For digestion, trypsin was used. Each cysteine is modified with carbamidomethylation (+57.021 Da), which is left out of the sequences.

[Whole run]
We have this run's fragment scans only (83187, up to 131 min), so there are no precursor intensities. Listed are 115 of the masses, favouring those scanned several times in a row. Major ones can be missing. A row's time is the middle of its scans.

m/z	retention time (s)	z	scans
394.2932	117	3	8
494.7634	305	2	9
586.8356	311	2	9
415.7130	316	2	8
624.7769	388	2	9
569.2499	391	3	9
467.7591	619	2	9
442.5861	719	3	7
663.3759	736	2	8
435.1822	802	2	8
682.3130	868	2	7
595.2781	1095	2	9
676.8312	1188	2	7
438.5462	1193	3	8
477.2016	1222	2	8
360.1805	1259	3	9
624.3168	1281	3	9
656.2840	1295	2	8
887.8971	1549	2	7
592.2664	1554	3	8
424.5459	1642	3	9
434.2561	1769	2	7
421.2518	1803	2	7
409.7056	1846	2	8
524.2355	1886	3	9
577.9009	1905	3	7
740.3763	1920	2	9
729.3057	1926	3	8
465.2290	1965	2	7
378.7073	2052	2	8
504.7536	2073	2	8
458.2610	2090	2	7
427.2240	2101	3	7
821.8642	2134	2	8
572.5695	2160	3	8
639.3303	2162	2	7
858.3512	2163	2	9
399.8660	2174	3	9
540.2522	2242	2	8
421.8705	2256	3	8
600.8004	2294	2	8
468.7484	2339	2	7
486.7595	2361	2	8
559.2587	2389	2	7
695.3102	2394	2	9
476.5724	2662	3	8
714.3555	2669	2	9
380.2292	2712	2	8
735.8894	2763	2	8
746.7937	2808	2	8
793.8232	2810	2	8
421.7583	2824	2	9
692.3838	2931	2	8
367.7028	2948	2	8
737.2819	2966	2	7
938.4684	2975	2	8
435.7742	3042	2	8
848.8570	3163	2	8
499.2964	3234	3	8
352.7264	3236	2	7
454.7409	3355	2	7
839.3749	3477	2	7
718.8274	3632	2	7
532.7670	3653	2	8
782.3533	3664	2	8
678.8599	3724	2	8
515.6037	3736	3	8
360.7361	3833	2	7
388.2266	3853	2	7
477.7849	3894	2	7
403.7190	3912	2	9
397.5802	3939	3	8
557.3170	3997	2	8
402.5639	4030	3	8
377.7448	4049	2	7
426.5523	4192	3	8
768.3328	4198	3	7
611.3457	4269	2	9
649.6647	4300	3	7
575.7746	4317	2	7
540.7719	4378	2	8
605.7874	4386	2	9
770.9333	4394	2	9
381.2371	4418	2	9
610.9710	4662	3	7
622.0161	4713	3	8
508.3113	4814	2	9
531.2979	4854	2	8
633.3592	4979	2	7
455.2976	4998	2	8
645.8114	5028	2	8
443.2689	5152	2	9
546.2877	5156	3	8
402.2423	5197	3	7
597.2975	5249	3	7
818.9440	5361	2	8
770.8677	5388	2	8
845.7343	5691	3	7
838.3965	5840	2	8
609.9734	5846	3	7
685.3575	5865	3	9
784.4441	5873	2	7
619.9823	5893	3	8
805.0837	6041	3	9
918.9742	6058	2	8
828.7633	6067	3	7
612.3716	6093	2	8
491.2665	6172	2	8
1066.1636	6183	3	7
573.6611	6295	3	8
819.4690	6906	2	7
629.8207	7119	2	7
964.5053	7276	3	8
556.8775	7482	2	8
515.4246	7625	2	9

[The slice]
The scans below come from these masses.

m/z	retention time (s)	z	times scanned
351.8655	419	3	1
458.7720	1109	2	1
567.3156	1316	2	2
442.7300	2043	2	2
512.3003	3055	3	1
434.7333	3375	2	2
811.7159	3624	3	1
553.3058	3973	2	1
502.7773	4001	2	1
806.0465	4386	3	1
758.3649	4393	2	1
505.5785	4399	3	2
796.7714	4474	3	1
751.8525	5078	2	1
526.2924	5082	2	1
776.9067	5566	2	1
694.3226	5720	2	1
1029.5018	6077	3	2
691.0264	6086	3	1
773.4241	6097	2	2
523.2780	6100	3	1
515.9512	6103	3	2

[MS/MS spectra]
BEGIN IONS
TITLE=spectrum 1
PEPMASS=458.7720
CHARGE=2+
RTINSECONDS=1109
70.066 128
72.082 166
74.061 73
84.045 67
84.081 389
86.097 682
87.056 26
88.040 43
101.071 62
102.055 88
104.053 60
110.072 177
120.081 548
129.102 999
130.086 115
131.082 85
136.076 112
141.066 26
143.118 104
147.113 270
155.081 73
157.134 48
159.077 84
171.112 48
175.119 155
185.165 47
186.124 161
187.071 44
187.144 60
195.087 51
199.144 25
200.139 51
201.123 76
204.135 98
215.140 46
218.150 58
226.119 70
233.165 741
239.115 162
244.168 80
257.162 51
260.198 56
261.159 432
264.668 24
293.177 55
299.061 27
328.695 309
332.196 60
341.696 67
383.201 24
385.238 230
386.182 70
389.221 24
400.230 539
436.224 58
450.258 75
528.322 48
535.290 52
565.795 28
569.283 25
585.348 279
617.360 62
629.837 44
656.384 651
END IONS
Sequences that fit:
- FLAGKPAGR [0.99]
Peaks accounted for: 175.119 y1 +R | 400.230 y4 +PAG | 528.322 y5 +K | 264.668 y5 2+ | 585.348 y6 +G | 293.177 y6 2+ | 656.384 y7 +A | 328.695 y7 2+ | 385.238 y8 2+ +L | 261.159 b2 +FL | 332.196 b3 +A | 389.221 b4 +G | 383.201 y4-NH3 | 233.165 a2 | 450.258 precursor-NH3 2+ | 186.124 int. GK | 226.119 int. PAG | 257.162 int. AGK | 70.066 Imm-P | 84.081 Imm-K-NH3 | 86.097 Imm-L/I | 120.081 Imm-F

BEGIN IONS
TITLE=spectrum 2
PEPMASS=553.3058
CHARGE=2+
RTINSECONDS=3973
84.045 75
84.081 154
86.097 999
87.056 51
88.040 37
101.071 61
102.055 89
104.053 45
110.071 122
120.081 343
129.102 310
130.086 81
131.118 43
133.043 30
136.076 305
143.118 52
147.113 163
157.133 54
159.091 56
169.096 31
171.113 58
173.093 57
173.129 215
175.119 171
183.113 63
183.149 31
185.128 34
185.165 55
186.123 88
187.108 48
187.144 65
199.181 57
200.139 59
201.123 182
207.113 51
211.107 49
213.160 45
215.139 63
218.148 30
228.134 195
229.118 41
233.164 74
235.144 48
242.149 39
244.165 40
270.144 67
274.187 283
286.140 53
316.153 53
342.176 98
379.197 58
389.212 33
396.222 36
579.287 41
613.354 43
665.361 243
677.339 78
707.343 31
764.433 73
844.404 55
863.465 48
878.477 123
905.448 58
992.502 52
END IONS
Sequences that fit:
- LNNVLYDVR [0.99]
Peaks accounted for: 175.119 y1 +R | 274.187 y2 +V | 389.212 y3 +D | 665.361 y5 +LY | 764.433 y6 +V | 878.477 y7 +N | 228.134 b2 +LN | 342.176 b3 +N | 211.107 b2-NH3 | 200.139 a2 | 185.165 int. VL-CO | 213.160 int. VL | 86.097 Imm-L/I | 87.056 Imm-N | 88.040 Imm-D | 136.076 Imm-Y

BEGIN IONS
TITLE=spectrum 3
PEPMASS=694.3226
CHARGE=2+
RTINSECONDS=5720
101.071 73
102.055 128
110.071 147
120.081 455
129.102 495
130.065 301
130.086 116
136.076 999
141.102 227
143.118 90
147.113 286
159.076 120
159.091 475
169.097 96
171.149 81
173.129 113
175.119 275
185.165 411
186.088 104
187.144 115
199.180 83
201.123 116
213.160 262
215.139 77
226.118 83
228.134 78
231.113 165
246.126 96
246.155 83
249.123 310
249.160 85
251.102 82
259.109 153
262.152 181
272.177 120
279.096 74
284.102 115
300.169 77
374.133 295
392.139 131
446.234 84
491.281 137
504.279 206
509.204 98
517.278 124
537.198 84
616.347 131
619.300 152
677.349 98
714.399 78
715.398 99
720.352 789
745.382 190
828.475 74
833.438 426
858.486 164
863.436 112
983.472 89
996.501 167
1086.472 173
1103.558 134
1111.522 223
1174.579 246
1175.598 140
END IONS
Sequences that fit:
- EFDYITDIESR [0.99]
Peaks accounted for: 175.119 y1 +R | 262.152 y2 +S | 504.279 y4 +IE | 619.300 y5 +D | 720.352 y6 +T | 833.438 y7 +I | 996.501 y8 +Y | 1111.522 y9 +D | 259.109 b2-H2O | 374.133 b3-H2O | 537.198 b4-H2O | 102.055 a1 | 249.123 a2 | 187.144 int. IT-CO | 215.139 int. IT | 251.102 int. DY-CO | 279.096 int. DY | 120.081 Imm-F | 136.076 Imm-Y

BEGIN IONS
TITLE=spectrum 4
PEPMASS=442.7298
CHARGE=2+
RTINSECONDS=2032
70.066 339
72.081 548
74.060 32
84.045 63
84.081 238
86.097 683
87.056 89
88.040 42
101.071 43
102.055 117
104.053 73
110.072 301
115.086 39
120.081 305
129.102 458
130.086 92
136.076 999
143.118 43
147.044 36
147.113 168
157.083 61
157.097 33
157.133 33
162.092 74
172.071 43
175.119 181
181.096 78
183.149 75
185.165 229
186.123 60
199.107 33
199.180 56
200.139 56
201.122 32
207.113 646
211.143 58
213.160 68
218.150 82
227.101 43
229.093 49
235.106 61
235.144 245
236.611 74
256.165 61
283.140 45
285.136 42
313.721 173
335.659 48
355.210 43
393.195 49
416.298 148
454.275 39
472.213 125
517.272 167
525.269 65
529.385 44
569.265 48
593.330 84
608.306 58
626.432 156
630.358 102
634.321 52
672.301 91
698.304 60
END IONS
Sequences that fit:
- VLM(ox)SFSGK [0.95]
Peaks accounted for: 147.113 y1 +K | 525.269 y5 | 672.301 y6 +M(ox) | 393.195 y7 2+ +L | 213.160 b2 +VL | 129.102 y1-H2O | 130.086 y1-NH3 | 186.123 y2-H2O | 608.306 y6-CH4SO | 185.165 a2 | 72.081 Imm-V | 84.081 Imm-K-NH3 | 86.097 Imm-L/I | 104.053 Imm-M | 120.081 Imm-F

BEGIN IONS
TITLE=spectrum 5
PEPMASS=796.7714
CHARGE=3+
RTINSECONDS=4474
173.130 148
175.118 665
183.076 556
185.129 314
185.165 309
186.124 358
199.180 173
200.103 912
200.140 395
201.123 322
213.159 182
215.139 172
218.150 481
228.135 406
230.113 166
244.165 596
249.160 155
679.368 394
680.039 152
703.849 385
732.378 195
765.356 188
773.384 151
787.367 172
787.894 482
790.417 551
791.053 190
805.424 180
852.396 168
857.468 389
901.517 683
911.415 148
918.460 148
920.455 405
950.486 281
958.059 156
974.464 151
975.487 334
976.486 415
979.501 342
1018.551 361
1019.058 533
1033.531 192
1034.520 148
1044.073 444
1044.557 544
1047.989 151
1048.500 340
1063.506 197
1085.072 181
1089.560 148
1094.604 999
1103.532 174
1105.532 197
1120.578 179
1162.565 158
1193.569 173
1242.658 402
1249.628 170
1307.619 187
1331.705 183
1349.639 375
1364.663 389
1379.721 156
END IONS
Sequences that fit: none found

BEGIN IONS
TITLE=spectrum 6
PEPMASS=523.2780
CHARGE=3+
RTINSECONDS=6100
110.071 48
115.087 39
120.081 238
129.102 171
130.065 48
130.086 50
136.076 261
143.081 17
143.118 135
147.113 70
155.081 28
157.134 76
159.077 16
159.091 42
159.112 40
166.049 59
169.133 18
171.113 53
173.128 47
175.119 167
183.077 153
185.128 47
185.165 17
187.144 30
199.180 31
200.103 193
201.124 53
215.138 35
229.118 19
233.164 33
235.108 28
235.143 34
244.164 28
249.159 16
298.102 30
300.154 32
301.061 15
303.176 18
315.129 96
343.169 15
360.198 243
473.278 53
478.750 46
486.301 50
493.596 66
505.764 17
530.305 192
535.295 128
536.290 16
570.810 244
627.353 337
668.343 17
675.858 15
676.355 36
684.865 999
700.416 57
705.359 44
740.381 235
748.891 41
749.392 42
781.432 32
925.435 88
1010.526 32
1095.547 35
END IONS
Sequences that fit: unknown

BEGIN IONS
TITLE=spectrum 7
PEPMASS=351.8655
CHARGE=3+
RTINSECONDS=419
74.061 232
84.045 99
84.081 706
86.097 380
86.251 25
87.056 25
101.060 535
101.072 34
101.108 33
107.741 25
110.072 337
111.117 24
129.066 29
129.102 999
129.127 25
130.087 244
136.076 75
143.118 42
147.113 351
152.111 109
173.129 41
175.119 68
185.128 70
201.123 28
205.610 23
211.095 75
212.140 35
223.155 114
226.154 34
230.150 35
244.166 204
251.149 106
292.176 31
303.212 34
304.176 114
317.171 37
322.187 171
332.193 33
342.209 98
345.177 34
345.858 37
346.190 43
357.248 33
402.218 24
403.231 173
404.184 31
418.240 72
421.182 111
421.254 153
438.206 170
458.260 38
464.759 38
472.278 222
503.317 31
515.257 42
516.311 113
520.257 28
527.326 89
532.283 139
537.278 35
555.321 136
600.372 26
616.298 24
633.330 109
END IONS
Sequences that fit: not identified

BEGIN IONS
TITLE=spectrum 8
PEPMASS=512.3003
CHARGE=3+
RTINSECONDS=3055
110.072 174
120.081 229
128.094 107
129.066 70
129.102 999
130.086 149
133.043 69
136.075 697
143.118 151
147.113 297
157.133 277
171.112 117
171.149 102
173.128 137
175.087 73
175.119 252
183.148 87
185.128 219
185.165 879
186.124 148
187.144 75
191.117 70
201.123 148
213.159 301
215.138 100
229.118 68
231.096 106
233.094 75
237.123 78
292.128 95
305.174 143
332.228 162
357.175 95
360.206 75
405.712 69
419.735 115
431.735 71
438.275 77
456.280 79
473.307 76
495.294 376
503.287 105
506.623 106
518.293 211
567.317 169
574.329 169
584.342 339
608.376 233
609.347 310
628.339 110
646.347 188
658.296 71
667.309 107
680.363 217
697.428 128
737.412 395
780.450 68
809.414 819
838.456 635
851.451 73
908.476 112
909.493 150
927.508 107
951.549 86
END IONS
Sequences that fit:
- KVVEQLTELYGKK [0.99]
Peaks accounted for: 147.113 y1 +K | 332.228 y3 +GK | 495.294 y4 +Y | 608.376 y5 +L | 737.412 y6 +E | 838.456 y7 +T | 419.735 y7 2+ | 951.549 y8 +L | 456.280 b4 | 584.342 b5 +Q | 697.428 b6 +L | 927.508 b8 +TE | 129.102 y1-H2O | 130.086 y1-NH3 | 360.206 y6-H2O 2+ | 438.275 b4-H2O | 567.317 b5-NH3 | 780.450 b7-H2O | 909.493 b8-H2O | 506.623 precursor-NH3 3+ | 357.175 int. VEQ | 136.075 Imm-Y
Apparently also in the isolation window: IVYQELTR, charge 2, m/z 511.29; its peaks: 175.119 y1 | 213.159 b2 | 518.293 y4 | 646.347 y5 | 809.414 y6 | 908.476 y7

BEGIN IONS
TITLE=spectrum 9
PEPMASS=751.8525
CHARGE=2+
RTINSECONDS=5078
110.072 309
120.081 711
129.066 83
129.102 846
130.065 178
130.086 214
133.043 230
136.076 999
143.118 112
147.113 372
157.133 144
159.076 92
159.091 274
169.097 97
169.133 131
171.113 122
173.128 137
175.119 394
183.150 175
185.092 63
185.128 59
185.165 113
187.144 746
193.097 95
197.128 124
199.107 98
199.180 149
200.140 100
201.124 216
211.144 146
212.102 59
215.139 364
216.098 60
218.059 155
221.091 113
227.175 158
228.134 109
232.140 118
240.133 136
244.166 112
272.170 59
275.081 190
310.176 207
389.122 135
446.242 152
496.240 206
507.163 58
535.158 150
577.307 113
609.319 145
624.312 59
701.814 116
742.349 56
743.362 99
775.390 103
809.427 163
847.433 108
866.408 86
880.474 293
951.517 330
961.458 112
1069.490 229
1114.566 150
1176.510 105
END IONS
Sequences that fit:
- CGGNYAASLLGEYK [0.99]
Peaks accounted for: 147.113 y1 +K | 310.176 y2 +Y | 496.240 y4 +GE | 609.319 y5 +L | 809.427 y7 +SL | 880.474 y8 +A | 951.517 y9 +A | 1114.566 y10 +Y | 218.059 b2 +CG | 275.081 b3 +G | 389.122 b4 +N | 129.102 y1-H2O | 130.086 y1-NH3 | 535.158 b5-NH3 | 1176.510 b12-NH3 | 133.043 a1 | 136.076 Imm-Y

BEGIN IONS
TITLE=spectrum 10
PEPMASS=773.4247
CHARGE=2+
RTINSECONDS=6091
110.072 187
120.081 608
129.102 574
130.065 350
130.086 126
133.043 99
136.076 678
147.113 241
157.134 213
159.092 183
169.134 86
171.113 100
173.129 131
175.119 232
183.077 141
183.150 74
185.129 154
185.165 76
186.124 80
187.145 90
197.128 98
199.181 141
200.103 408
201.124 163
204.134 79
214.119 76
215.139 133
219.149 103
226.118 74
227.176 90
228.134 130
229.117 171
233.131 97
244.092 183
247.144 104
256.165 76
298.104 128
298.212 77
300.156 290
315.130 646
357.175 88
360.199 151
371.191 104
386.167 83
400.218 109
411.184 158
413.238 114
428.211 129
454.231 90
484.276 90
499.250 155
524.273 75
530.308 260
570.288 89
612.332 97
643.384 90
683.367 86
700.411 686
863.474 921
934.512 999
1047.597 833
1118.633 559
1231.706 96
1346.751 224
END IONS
Sequences that fit:
- AQDLALAYGLGIGGAR [0.99]
Peaks accounted for: 175.119 y1 +R | 360.199 y4 +GGA | 530.308 y6 +GI | 643.384 y7 +L | 700.411 y8 +G | 863.474 y9 +Y | 934.512 y10 +A | 1047.597 y11 +L | 1118.633 y12 +A | 1231.706 y13 +L | 1346.751 y14 +D | 200.103 b2 +AQ | 315.130 b3 +D | 428.211 b4 +L | 499.250 b5 +A | 612.332 b6 +L | 683.367 b7 +A | 183.077 b2-NH3 | 298.104 b3-NH3 | 411.184 b4-NH3 | 400.218 a4 | 157.134 int. LA-CO | 171.113 int. GL | 185.129 int. LA | 201.124 int. DL-CO | 228.134 int. GLG | 229.117 int. DL | 244.092 int. QD | 256.165 int. ALA | 298.212 int. LAL | 300.156 int. DLA | 357.175 int. QDL | 413.238 int. DLAL | 136.076 Imm-Y

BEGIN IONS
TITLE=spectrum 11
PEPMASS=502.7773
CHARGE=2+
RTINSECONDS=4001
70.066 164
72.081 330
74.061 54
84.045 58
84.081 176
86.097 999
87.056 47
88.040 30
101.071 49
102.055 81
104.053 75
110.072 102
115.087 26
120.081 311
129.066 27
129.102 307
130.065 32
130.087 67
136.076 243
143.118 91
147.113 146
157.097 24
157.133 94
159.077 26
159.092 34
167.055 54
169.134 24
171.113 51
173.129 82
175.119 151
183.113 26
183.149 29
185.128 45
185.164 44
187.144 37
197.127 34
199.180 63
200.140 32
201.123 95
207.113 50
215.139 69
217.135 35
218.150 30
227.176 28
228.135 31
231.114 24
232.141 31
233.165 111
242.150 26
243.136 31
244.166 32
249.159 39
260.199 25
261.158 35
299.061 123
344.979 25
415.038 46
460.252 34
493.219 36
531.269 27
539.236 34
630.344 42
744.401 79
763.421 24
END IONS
Sequences that fit: unidentified

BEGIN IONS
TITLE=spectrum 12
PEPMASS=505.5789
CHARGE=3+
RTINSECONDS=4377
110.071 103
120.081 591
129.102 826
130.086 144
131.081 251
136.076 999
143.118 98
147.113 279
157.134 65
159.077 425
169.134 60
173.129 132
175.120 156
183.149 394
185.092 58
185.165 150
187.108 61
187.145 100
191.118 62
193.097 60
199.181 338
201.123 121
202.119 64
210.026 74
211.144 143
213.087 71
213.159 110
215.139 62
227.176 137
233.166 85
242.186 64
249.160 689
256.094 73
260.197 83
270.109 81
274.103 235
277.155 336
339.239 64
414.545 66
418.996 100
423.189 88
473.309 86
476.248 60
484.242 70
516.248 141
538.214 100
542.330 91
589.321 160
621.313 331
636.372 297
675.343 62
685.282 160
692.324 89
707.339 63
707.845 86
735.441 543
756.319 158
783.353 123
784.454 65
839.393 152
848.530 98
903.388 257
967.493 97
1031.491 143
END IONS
Sequences that fit:
- TGDPIKFAFDM(ox)EK [0.99]
Peaks accounted for: 147.113 y1 +K | 423.189 y3 +M(ox)E | 538.214 y4 +D | 685.282 y5 +F | 756.319 y6 +A | 903.388 y7 +F | 1031.491 y8 +K | 516.248 y8 2+ | 621.313 y10 2+ +PI | 414.545 y10 3+ | 707.339 y12 2+ +GD | 159.077 b2 +TG | 274.103 b3 +D | 484.242 b5 +PI | 129.102 y1-H2O | 130.086 y1-NH3 | 692.324 y6-CH4SO | 839.393 y7-CH4SO | 967.493 y8-CH4SO | 675.343 y12-CH4SO 2+ | 256.094 b3-H2O | 131.081 a2 | 270.109 int. GDP | 339.239 int. PIK | 120.081 Imm-F | 707.845 y12 2+ iso1

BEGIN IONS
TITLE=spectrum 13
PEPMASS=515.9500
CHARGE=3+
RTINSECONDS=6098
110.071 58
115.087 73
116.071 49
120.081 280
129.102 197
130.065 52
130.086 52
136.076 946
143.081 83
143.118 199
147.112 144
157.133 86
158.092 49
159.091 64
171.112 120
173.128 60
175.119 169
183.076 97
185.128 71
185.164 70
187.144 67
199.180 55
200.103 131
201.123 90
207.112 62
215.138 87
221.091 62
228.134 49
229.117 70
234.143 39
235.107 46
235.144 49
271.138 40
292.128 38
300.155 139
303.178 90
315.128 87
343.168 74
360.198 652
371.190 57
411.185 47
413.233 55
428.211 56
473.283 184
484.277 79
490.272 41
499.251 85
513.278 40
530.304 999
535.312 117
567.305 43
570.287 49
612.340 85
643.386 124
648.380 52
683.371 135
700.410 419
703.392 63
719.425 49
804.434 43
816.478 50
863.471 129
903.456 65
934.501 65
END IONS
The same neutral mass as scan 10, in a different charge state and at about the same time. Recurring here: scan 10's b7, y1, y4, y6, y7, y8, y9 and y10.
Sequences that fit:
- AQDLALAYGLGIGGAR [0.99]
Peaks accounted for: 175.119 y1 +R | 303.178 y3 +GA | 360.198 y4 +G | 473.283 y5 +I | 530.304 y6 +G | 643.386 y7 +L | 700.410 y8 +G | 863.471 y9 +Y | 934.501 y10 +A | 200.103 b2 +AQ | 315.128 b3 +D | 428.211 b4 +L | 499.251 b5 +A | 612.340 b6 +L | 683.371 b7 +A | 903.456 b9 +YG | 158.092 y1-NH3 | 343.168 y4-NH3 | 513.278 y6-NH3 | 183.076 b2-NH3 | 411.185 b4-NH3 | 143.118 int. GL-CO | 157.133 int. LA-CO | 171.112 int. GL | 185.128 int. LA | 201.123 int. DL-CO | 207.112 int. AY-CO | 221.091 int. YG | 228.134 int. GLG | 229.117 int. DL | 235.107 int. AY | 292.128 int. AYG | 300.155 int. DLA | 136.076 Imm-Y

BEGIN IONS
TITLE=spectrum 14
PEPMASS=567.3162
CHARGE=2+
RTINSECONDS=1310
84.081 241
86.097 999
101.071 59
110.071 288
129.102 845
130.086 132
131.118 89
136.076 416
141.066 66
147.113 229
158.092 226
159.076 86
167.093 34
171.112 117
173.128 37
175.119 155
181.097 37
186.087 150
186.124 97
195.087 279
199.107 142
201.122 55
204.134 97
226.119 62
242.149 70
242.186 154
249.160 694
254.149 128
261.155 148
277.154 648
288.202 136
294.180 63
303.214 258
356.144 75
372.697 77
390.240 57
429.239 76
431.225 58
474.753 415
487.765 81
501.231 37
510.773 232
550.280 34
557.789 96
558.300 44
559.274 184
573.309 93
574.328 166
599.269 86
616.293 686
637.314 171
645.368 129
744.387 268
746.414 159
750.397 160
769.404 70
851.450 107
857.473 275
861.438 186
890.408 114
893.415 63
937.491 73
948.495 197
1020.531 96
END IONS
Sequences that fit:
- IYIKPEENK [0.99]
Peaks accounted for: 147.113 y1 +K | 261.155 y2 +N | 616.293 y5 +PEE | 744.387 y6 +K | 372.697 y6 2+ | 857.473 y7 +I | 429.239 y7 2+ | 1020.531 y8 +Y | 510.773 y8 2+ | 277.154 b2 +IY | 390.240 b3 +I | 129.102 y1-H2O | 130.086 y1-NH3 | 501.231 y4-H2O | 599.269 y5-NH3 | 249.160 a2 | 242.186 int. IK | 356.144 int. PEE | 84.081 Imm-K-NH3 | 86.097 Imm-L/I | 136.076 Imm-Y

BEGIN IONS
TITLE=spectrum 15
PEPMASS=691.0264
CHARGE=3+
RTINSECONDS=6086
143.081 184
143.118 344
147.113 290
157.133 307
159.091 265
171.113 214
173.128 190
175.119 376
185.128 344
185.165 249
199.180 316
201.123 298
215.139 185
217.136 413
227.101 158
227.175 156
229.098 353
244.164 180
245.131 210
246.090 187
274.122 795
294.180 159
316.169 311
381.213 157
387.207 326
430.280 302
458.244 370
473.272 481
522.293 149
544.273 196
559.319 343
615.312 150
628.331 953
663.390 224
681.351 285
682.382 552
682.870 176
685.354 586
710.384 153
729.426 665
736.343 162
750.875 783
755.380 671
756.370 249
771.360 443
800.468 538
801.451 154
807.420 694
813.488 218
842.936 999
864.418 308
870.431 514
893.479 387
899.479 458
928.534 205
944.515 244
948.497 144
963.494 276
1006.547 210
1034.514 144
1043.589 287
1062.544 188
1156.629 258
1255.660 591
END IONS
Sequences that fit:
- RQELDEVYSGDIAAAVGFK via the M+3 peak [0.60]
Peaks accounted for: 147.113 y1 +K | 294.180 y2 +F | 663.390 y7 | 771.360 b6 | 870.431 b7 +V | 1034.514 precursor 2+

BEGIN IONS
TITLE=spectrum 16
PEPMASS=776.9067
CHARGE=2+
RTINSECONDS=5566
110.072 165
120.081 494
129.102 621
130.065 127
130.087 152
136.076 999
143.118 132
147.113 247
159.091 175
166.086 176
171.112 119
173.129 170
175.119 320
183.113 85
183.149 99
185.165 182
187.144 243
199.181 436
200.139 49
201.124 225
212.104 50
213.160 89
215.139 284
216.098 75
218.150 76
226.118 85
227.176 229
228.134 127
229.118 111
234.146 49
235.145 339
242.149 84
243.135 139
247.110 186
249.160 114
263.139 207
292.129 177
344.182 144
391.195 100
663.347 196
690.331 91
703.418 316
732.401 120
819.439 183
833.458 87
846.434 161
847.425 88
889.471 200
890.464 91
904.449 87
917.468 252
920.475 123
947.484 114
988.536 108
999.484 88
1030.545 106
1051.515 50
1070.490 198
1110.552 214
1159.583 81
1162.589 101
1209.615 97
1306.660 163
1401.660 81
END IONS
Sequences that fit:
- TLEVYQGVPDYIR [0.99]
Peaks accounted for: 175.119 y1 +R | 663.347 y5 | 819.439 y7 +GV | 1110.552 y9 +YQ | 215.139 b2 +TL | 344.182 b3 +E | 890.464 b8 | 187.144 a2 | 391.195 int. VYQ | 136.076 Imm-Y

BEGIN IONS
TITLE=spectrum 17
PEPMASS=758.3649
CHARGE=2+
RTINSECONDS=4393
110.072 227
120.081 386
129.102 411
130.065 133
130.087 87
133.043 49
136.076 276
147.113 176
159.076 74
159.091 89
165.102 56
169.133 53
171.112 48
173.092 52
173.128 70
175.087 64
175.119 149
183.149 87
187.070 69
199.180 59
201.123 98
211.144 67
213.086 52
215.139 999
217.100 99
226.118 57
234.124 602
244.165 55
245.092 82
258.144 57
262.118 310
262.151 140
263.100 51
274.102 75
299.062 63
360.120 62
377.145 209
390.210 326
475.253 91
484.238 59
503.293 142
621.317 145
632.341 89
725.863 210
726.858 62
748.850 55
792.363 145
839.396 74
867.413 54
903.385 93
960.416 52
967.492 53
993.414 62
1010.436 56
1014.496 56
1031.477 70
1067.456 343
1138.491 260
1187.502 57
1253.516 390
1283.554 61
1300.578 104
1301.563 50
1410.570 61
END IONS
Sequences that fit:
- TGDPIKFAFDM(ox)EK via the M+1 peak [0.75]
Peaks accounted for: 147.113 y1 +K | 903.385 y7 | 1031.477 y8 +K | 621.317 y10 2+ +PI | 159.076 b2 +TG | 274.102 b3 +D | 484.238 b5 +PI | 129.102 y1-H2O | 130.087 y1-NH3 | 258.144 y2-H2O | 725.863 precursor-CH4SO 2+ | 748.850 precursor-H2O 2+ | 120.081 Imm-F

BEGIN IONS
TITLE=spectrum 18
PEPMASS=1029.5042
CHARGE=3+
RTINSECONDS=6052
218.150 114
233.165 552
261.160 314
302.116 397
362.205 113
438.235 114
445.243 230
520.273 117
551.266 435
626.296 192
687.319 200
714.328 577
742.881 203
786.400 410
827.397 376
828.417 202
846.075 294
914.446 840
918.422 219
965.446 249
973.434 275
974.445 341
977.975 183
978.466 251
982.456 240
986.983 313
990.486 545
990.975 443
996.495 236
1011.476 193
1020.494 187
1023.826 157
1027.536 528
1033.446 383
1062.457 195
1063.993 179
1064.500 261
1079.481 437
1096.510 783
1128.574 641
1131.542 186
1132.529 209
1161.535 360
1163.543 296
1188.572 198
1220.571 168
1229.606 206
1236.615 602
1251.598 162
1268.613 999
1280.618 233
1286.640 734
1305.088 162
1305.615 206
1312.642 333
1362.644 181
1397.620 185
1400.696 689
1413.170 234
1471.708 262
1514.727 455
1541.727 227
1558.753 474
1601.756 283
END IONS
Sequences that fit:
- FITTSPIAQM(ox)PDAEFIRFNAETAGENAK via the M+1 peak [0.90]
Peaks accounted for: 218.150 y2 +AK | 990.486 y18 2+ | 1063.993 y19 2+ +M(ox) | 1163.543 y21 2+ +AQ | 1268.613 y23 2+ +PI | 1362.644 y25 2+ +TS | 1413.170 y26 2+ +T | 261.160 b2 +FI | 362.205 b3 +T | 1131.542 y21-CH4SO 2+ | 1236.615 y23-CH4SO 2+ | 445.243 b4-H2O | 233.165 a2 | 1064.500 y19 2+ iso1

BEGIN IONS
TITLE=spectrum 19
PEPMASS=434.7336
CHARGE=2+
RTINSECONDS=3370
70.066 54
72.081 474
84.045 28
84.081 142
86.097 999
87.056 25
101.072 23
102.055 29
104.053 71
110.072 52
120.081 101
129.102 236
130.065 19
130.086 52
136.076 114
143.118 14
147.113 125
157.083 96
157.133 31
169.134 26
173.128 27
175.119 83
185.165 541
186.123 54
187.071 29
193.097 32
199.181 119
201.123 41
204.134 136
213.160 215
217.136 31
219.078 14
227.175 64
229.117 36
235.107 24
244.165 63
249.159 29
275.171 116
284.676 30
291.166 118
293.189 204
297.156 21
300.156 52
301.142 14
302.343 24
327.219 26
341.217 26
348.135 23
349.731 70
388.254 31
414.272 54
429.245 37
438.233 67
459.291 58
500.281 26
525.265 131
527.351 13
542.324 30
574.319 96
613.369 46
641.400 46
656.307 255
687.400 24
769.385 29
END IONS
Relative to scan 4, the neutral mass is about 15.99 Da lighter. Shared peaks include scan 4's b2, y1 and y5. Moved by the same mass: that scan's y6 to 656.307.
Sequences that fit:
- VLMSFSGK [0.99]
Peaks accounted for: 147.113 y1 +K | 204.134 y2 +G | 291.166 y3 +S | 438.233 y4 +F | 525.265 y5 +S | 656.307 y6 +M | 769.385 y7 +L | 213.160 b2 +VL | 129.102 y1-H2O | 130.086 y1-NH3 | 186.123 y2-H2O | 185.165 a2 | 219.078 int. MS | 235.107 int. SF | 72.081 Imm-V | 84.081 Imm-K-NH3 | 86.097 Imm-L/I | 104.053 Imm-M | 120.081 Imm-F

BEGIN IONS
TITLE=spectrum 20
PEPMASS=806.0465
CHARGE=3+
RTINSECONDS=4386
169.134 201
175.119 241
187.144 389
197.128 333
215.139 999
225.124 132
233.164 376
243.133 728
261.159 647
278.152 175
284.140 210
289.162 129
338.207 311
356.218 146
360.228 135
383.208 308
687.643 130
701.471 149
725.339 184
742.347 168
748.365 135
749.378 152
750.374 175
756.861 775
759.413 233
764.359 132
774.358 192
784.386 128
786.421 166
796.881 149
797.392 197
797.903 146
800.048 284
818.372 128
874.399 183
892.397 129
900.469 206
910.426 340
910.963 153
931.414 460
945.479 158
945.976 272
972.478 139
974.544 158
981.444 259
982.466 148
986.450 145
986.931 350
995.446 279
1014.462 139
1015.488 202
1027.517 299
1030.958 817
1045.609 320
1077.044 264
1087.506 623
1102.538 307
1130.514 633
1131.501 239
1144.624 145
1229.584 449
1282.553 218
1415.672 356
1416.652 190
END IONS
Sequences that fit:
- ELLAQNAEHKDWACTEELMK [0.99]
Peaks accounted for: 278.152 y2 +MK | 750.374 y6 | 981.444 y8 +AC | 1282.553 y10 +DW | 774.358 y12 2+ +HK | 874.399 y14 2+ +AE | 931.414 y15 2+ +N | 995.446 y16 2+ +Q | 1030.958 y17 2+ +A | 687.643 y17 3+ | 1087.506 y18 2+ +L | 725.339 y18 3+ | 243.133 b2 +EL | 356.218 b3 +L | 892.397 y7-H2O | 986.450 y16-H2O 2+ | 986.931 y16-NH3 2+ | 225.124 b2-H2O | 338.207 b3-H2O | 215.139 a2 | 800.048 precursor-H2O 3+

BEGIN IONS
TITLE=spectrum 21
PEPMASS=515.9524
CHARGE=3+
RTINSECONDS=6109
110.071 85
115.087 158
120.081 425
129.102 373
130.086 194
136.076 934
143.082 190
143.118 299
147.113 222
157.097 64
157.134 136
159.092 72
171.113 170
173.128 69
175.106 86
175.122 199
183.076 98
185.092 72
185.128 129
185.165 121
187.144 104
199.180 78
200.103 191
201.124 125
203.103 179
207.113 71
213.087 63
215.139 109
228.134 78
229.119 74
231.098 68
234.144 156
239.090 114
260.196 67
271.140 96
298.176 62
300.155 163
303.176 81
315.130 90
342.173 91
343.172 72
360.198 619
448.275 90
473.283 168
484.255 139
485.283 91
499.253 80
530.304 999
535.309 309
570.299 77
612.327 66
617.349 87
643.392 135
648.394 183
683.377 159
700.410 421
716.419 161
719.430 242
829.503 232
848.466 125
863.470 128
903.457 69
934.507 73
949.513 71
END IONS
Same neutral mass as scan 10, at another charge and at about the same time. Shared peaks include scan 10's b7, y1, y4, y6, y7, y8, y9 and y10.
Sequences that fit:
- AQDLALAYGLGIGGAR [0.99]
Peaks accounted for: 175.122 y1 +R | 303.176 y3 +GA | 360.198 y4 +G | 473.283 y5 +I | 530.304 y6 +G | 643.392 y7 +L | 700.410 y8 +G | 863.470 y9 +Y | 934.507 y10 +A | 200.103 b2 +AQ | 315.130 b3 +D | 499.253 b5 +LA | 612.327 b6 +L | 683.377 b7 +A | 903.457 b9 +YG | 343.172 y4-NH3 | 183.076 b2-NH3 | 143.118 int. GL-CO | 157.134 int. LA-CO | 171.113 int. GL | 185.128 int. LA | 201.124 int. DL-CO | 228.134 int. GLG | 229.119 int. DL | 300.155 int. DLA | 136.076 Imm-Y

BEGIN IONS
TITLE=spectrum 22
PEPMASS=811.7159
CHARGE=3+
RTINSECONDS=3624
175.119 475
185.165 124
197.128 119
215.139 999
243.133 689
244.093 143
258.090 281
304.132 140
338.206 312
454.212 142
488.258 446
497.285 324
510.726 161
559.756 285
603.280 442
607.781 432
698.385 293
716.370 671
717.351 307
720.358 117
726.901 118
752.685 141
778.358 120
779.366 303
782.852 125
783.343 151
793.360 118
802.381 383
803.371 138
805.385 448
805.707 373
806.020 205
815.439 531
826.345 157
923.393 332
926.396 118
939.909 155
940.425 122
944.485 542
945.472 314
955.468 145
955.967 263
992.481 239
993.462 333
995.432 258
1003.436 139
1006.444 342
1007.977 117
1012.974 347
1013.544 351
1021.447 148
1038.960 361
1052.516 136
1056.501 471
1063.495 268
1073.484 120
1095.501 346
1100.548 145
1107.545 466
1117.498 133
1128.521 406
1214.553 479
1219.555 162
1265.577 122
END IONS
Sequences that fit:
- ELLAQNAEHKDWACTEELM(ox)K via the M+1 peak [0.50]
Peaks accounted for: 926.396 y7 | 1003.436 y16 2+ | 1038.960 y17 2+ +A | 1095.501 y18 2+ +L | 243.133 b2 +EL | 1063.495 y18-CH4SO 2+ | 338.206 b3-H2O | 940.425 b16-NH3 2+ | 215.139 a2 | 805.707 precursor-NH3 3+

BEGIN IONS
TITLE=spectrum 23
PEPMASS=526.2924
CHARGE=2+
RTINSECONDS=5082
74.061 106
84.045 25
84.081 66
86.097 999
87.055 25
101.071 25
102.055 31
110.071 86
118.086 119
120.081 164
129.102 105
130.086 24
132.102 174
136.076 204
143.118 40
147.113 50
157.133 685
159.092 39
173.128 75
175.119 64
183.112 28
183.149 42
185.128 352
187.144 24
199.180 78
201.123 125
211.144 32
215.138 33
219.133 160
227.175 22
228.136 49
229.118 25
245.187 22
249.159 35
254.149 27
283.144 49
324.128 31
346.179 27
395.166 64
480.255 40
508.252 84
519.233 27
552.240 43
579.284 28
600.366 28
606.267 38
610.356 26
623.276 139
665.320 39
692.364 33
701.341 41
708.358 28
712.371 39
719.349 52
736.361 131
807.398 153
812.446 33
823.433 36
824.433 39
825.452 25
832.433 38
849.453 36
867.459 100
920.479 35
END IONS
Sequences that fit:
- ALAGEHIDIL [0.99]
Peaks accounted for: 132.102 y1 +L | 245.187 y2 +I | 610.356 y5 +HID | 867.459 y8 +AGE | 185.128 b2 +AL | 579.284 b6 | 692.364 b7 +I | 807.398 b8 +D | 920.479 b9 +I | 227.175 y2-H2O | 849.453 y8-H2O | 157.133 a2 | 201.123 int. ID-CO | 229.118 int. ID | 324.128 int. GEH | 395.166 int. AGEH | 84.045 Imm-E-H2O | 86.097 Imm-L/I | 102.055 Imm-E | 110.071 Imm-H

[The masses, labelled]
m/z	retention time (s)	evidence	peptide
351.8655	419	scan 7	unlabelled
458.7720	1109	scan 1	FLAGKPAGR
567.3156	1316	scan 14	IYIKPEENK
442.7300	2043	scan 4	VLM(ox)SFSGK
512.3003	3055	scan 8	KVVEQLTELYGKK
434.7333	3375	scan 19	VLMSFSGK
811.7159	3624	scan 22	ELLAQNAEHKDWACTEELM(ox)K via the M+1 peak (uncertain)
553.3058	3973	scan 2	LNNVLYDVR
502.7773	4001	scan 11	unlabelled
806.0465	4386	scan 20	ELLAQNAEHKDWACTEELMK
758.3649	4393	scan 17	TGDPIKFAFDM(ox)EK via the M+1 peak (uncertain)
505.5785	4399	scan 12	TGDPIKFAFDM(ox)EK
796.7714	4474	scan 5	unlabelled
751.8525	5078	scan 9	CGGNYAASLLGEYK
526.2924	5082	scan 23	ALAGEHIDIL
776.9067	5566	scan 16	TLEVYQGVPDYIR
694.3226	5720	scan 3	EFDYITDIESR
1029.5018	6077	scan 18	FITTSPIAQM(ox)PDAEFIRFNAETAGENAK via the M+1 peak
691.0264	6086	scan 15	RQELDEVYSGDIAAAVGFK via the M+3 peak (uncertain)
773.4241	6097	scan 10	AQDLALAYGLGIGGAR
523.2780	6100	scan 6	unlabelled
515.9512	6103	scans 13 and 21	AQDLALAYGLGIGGAR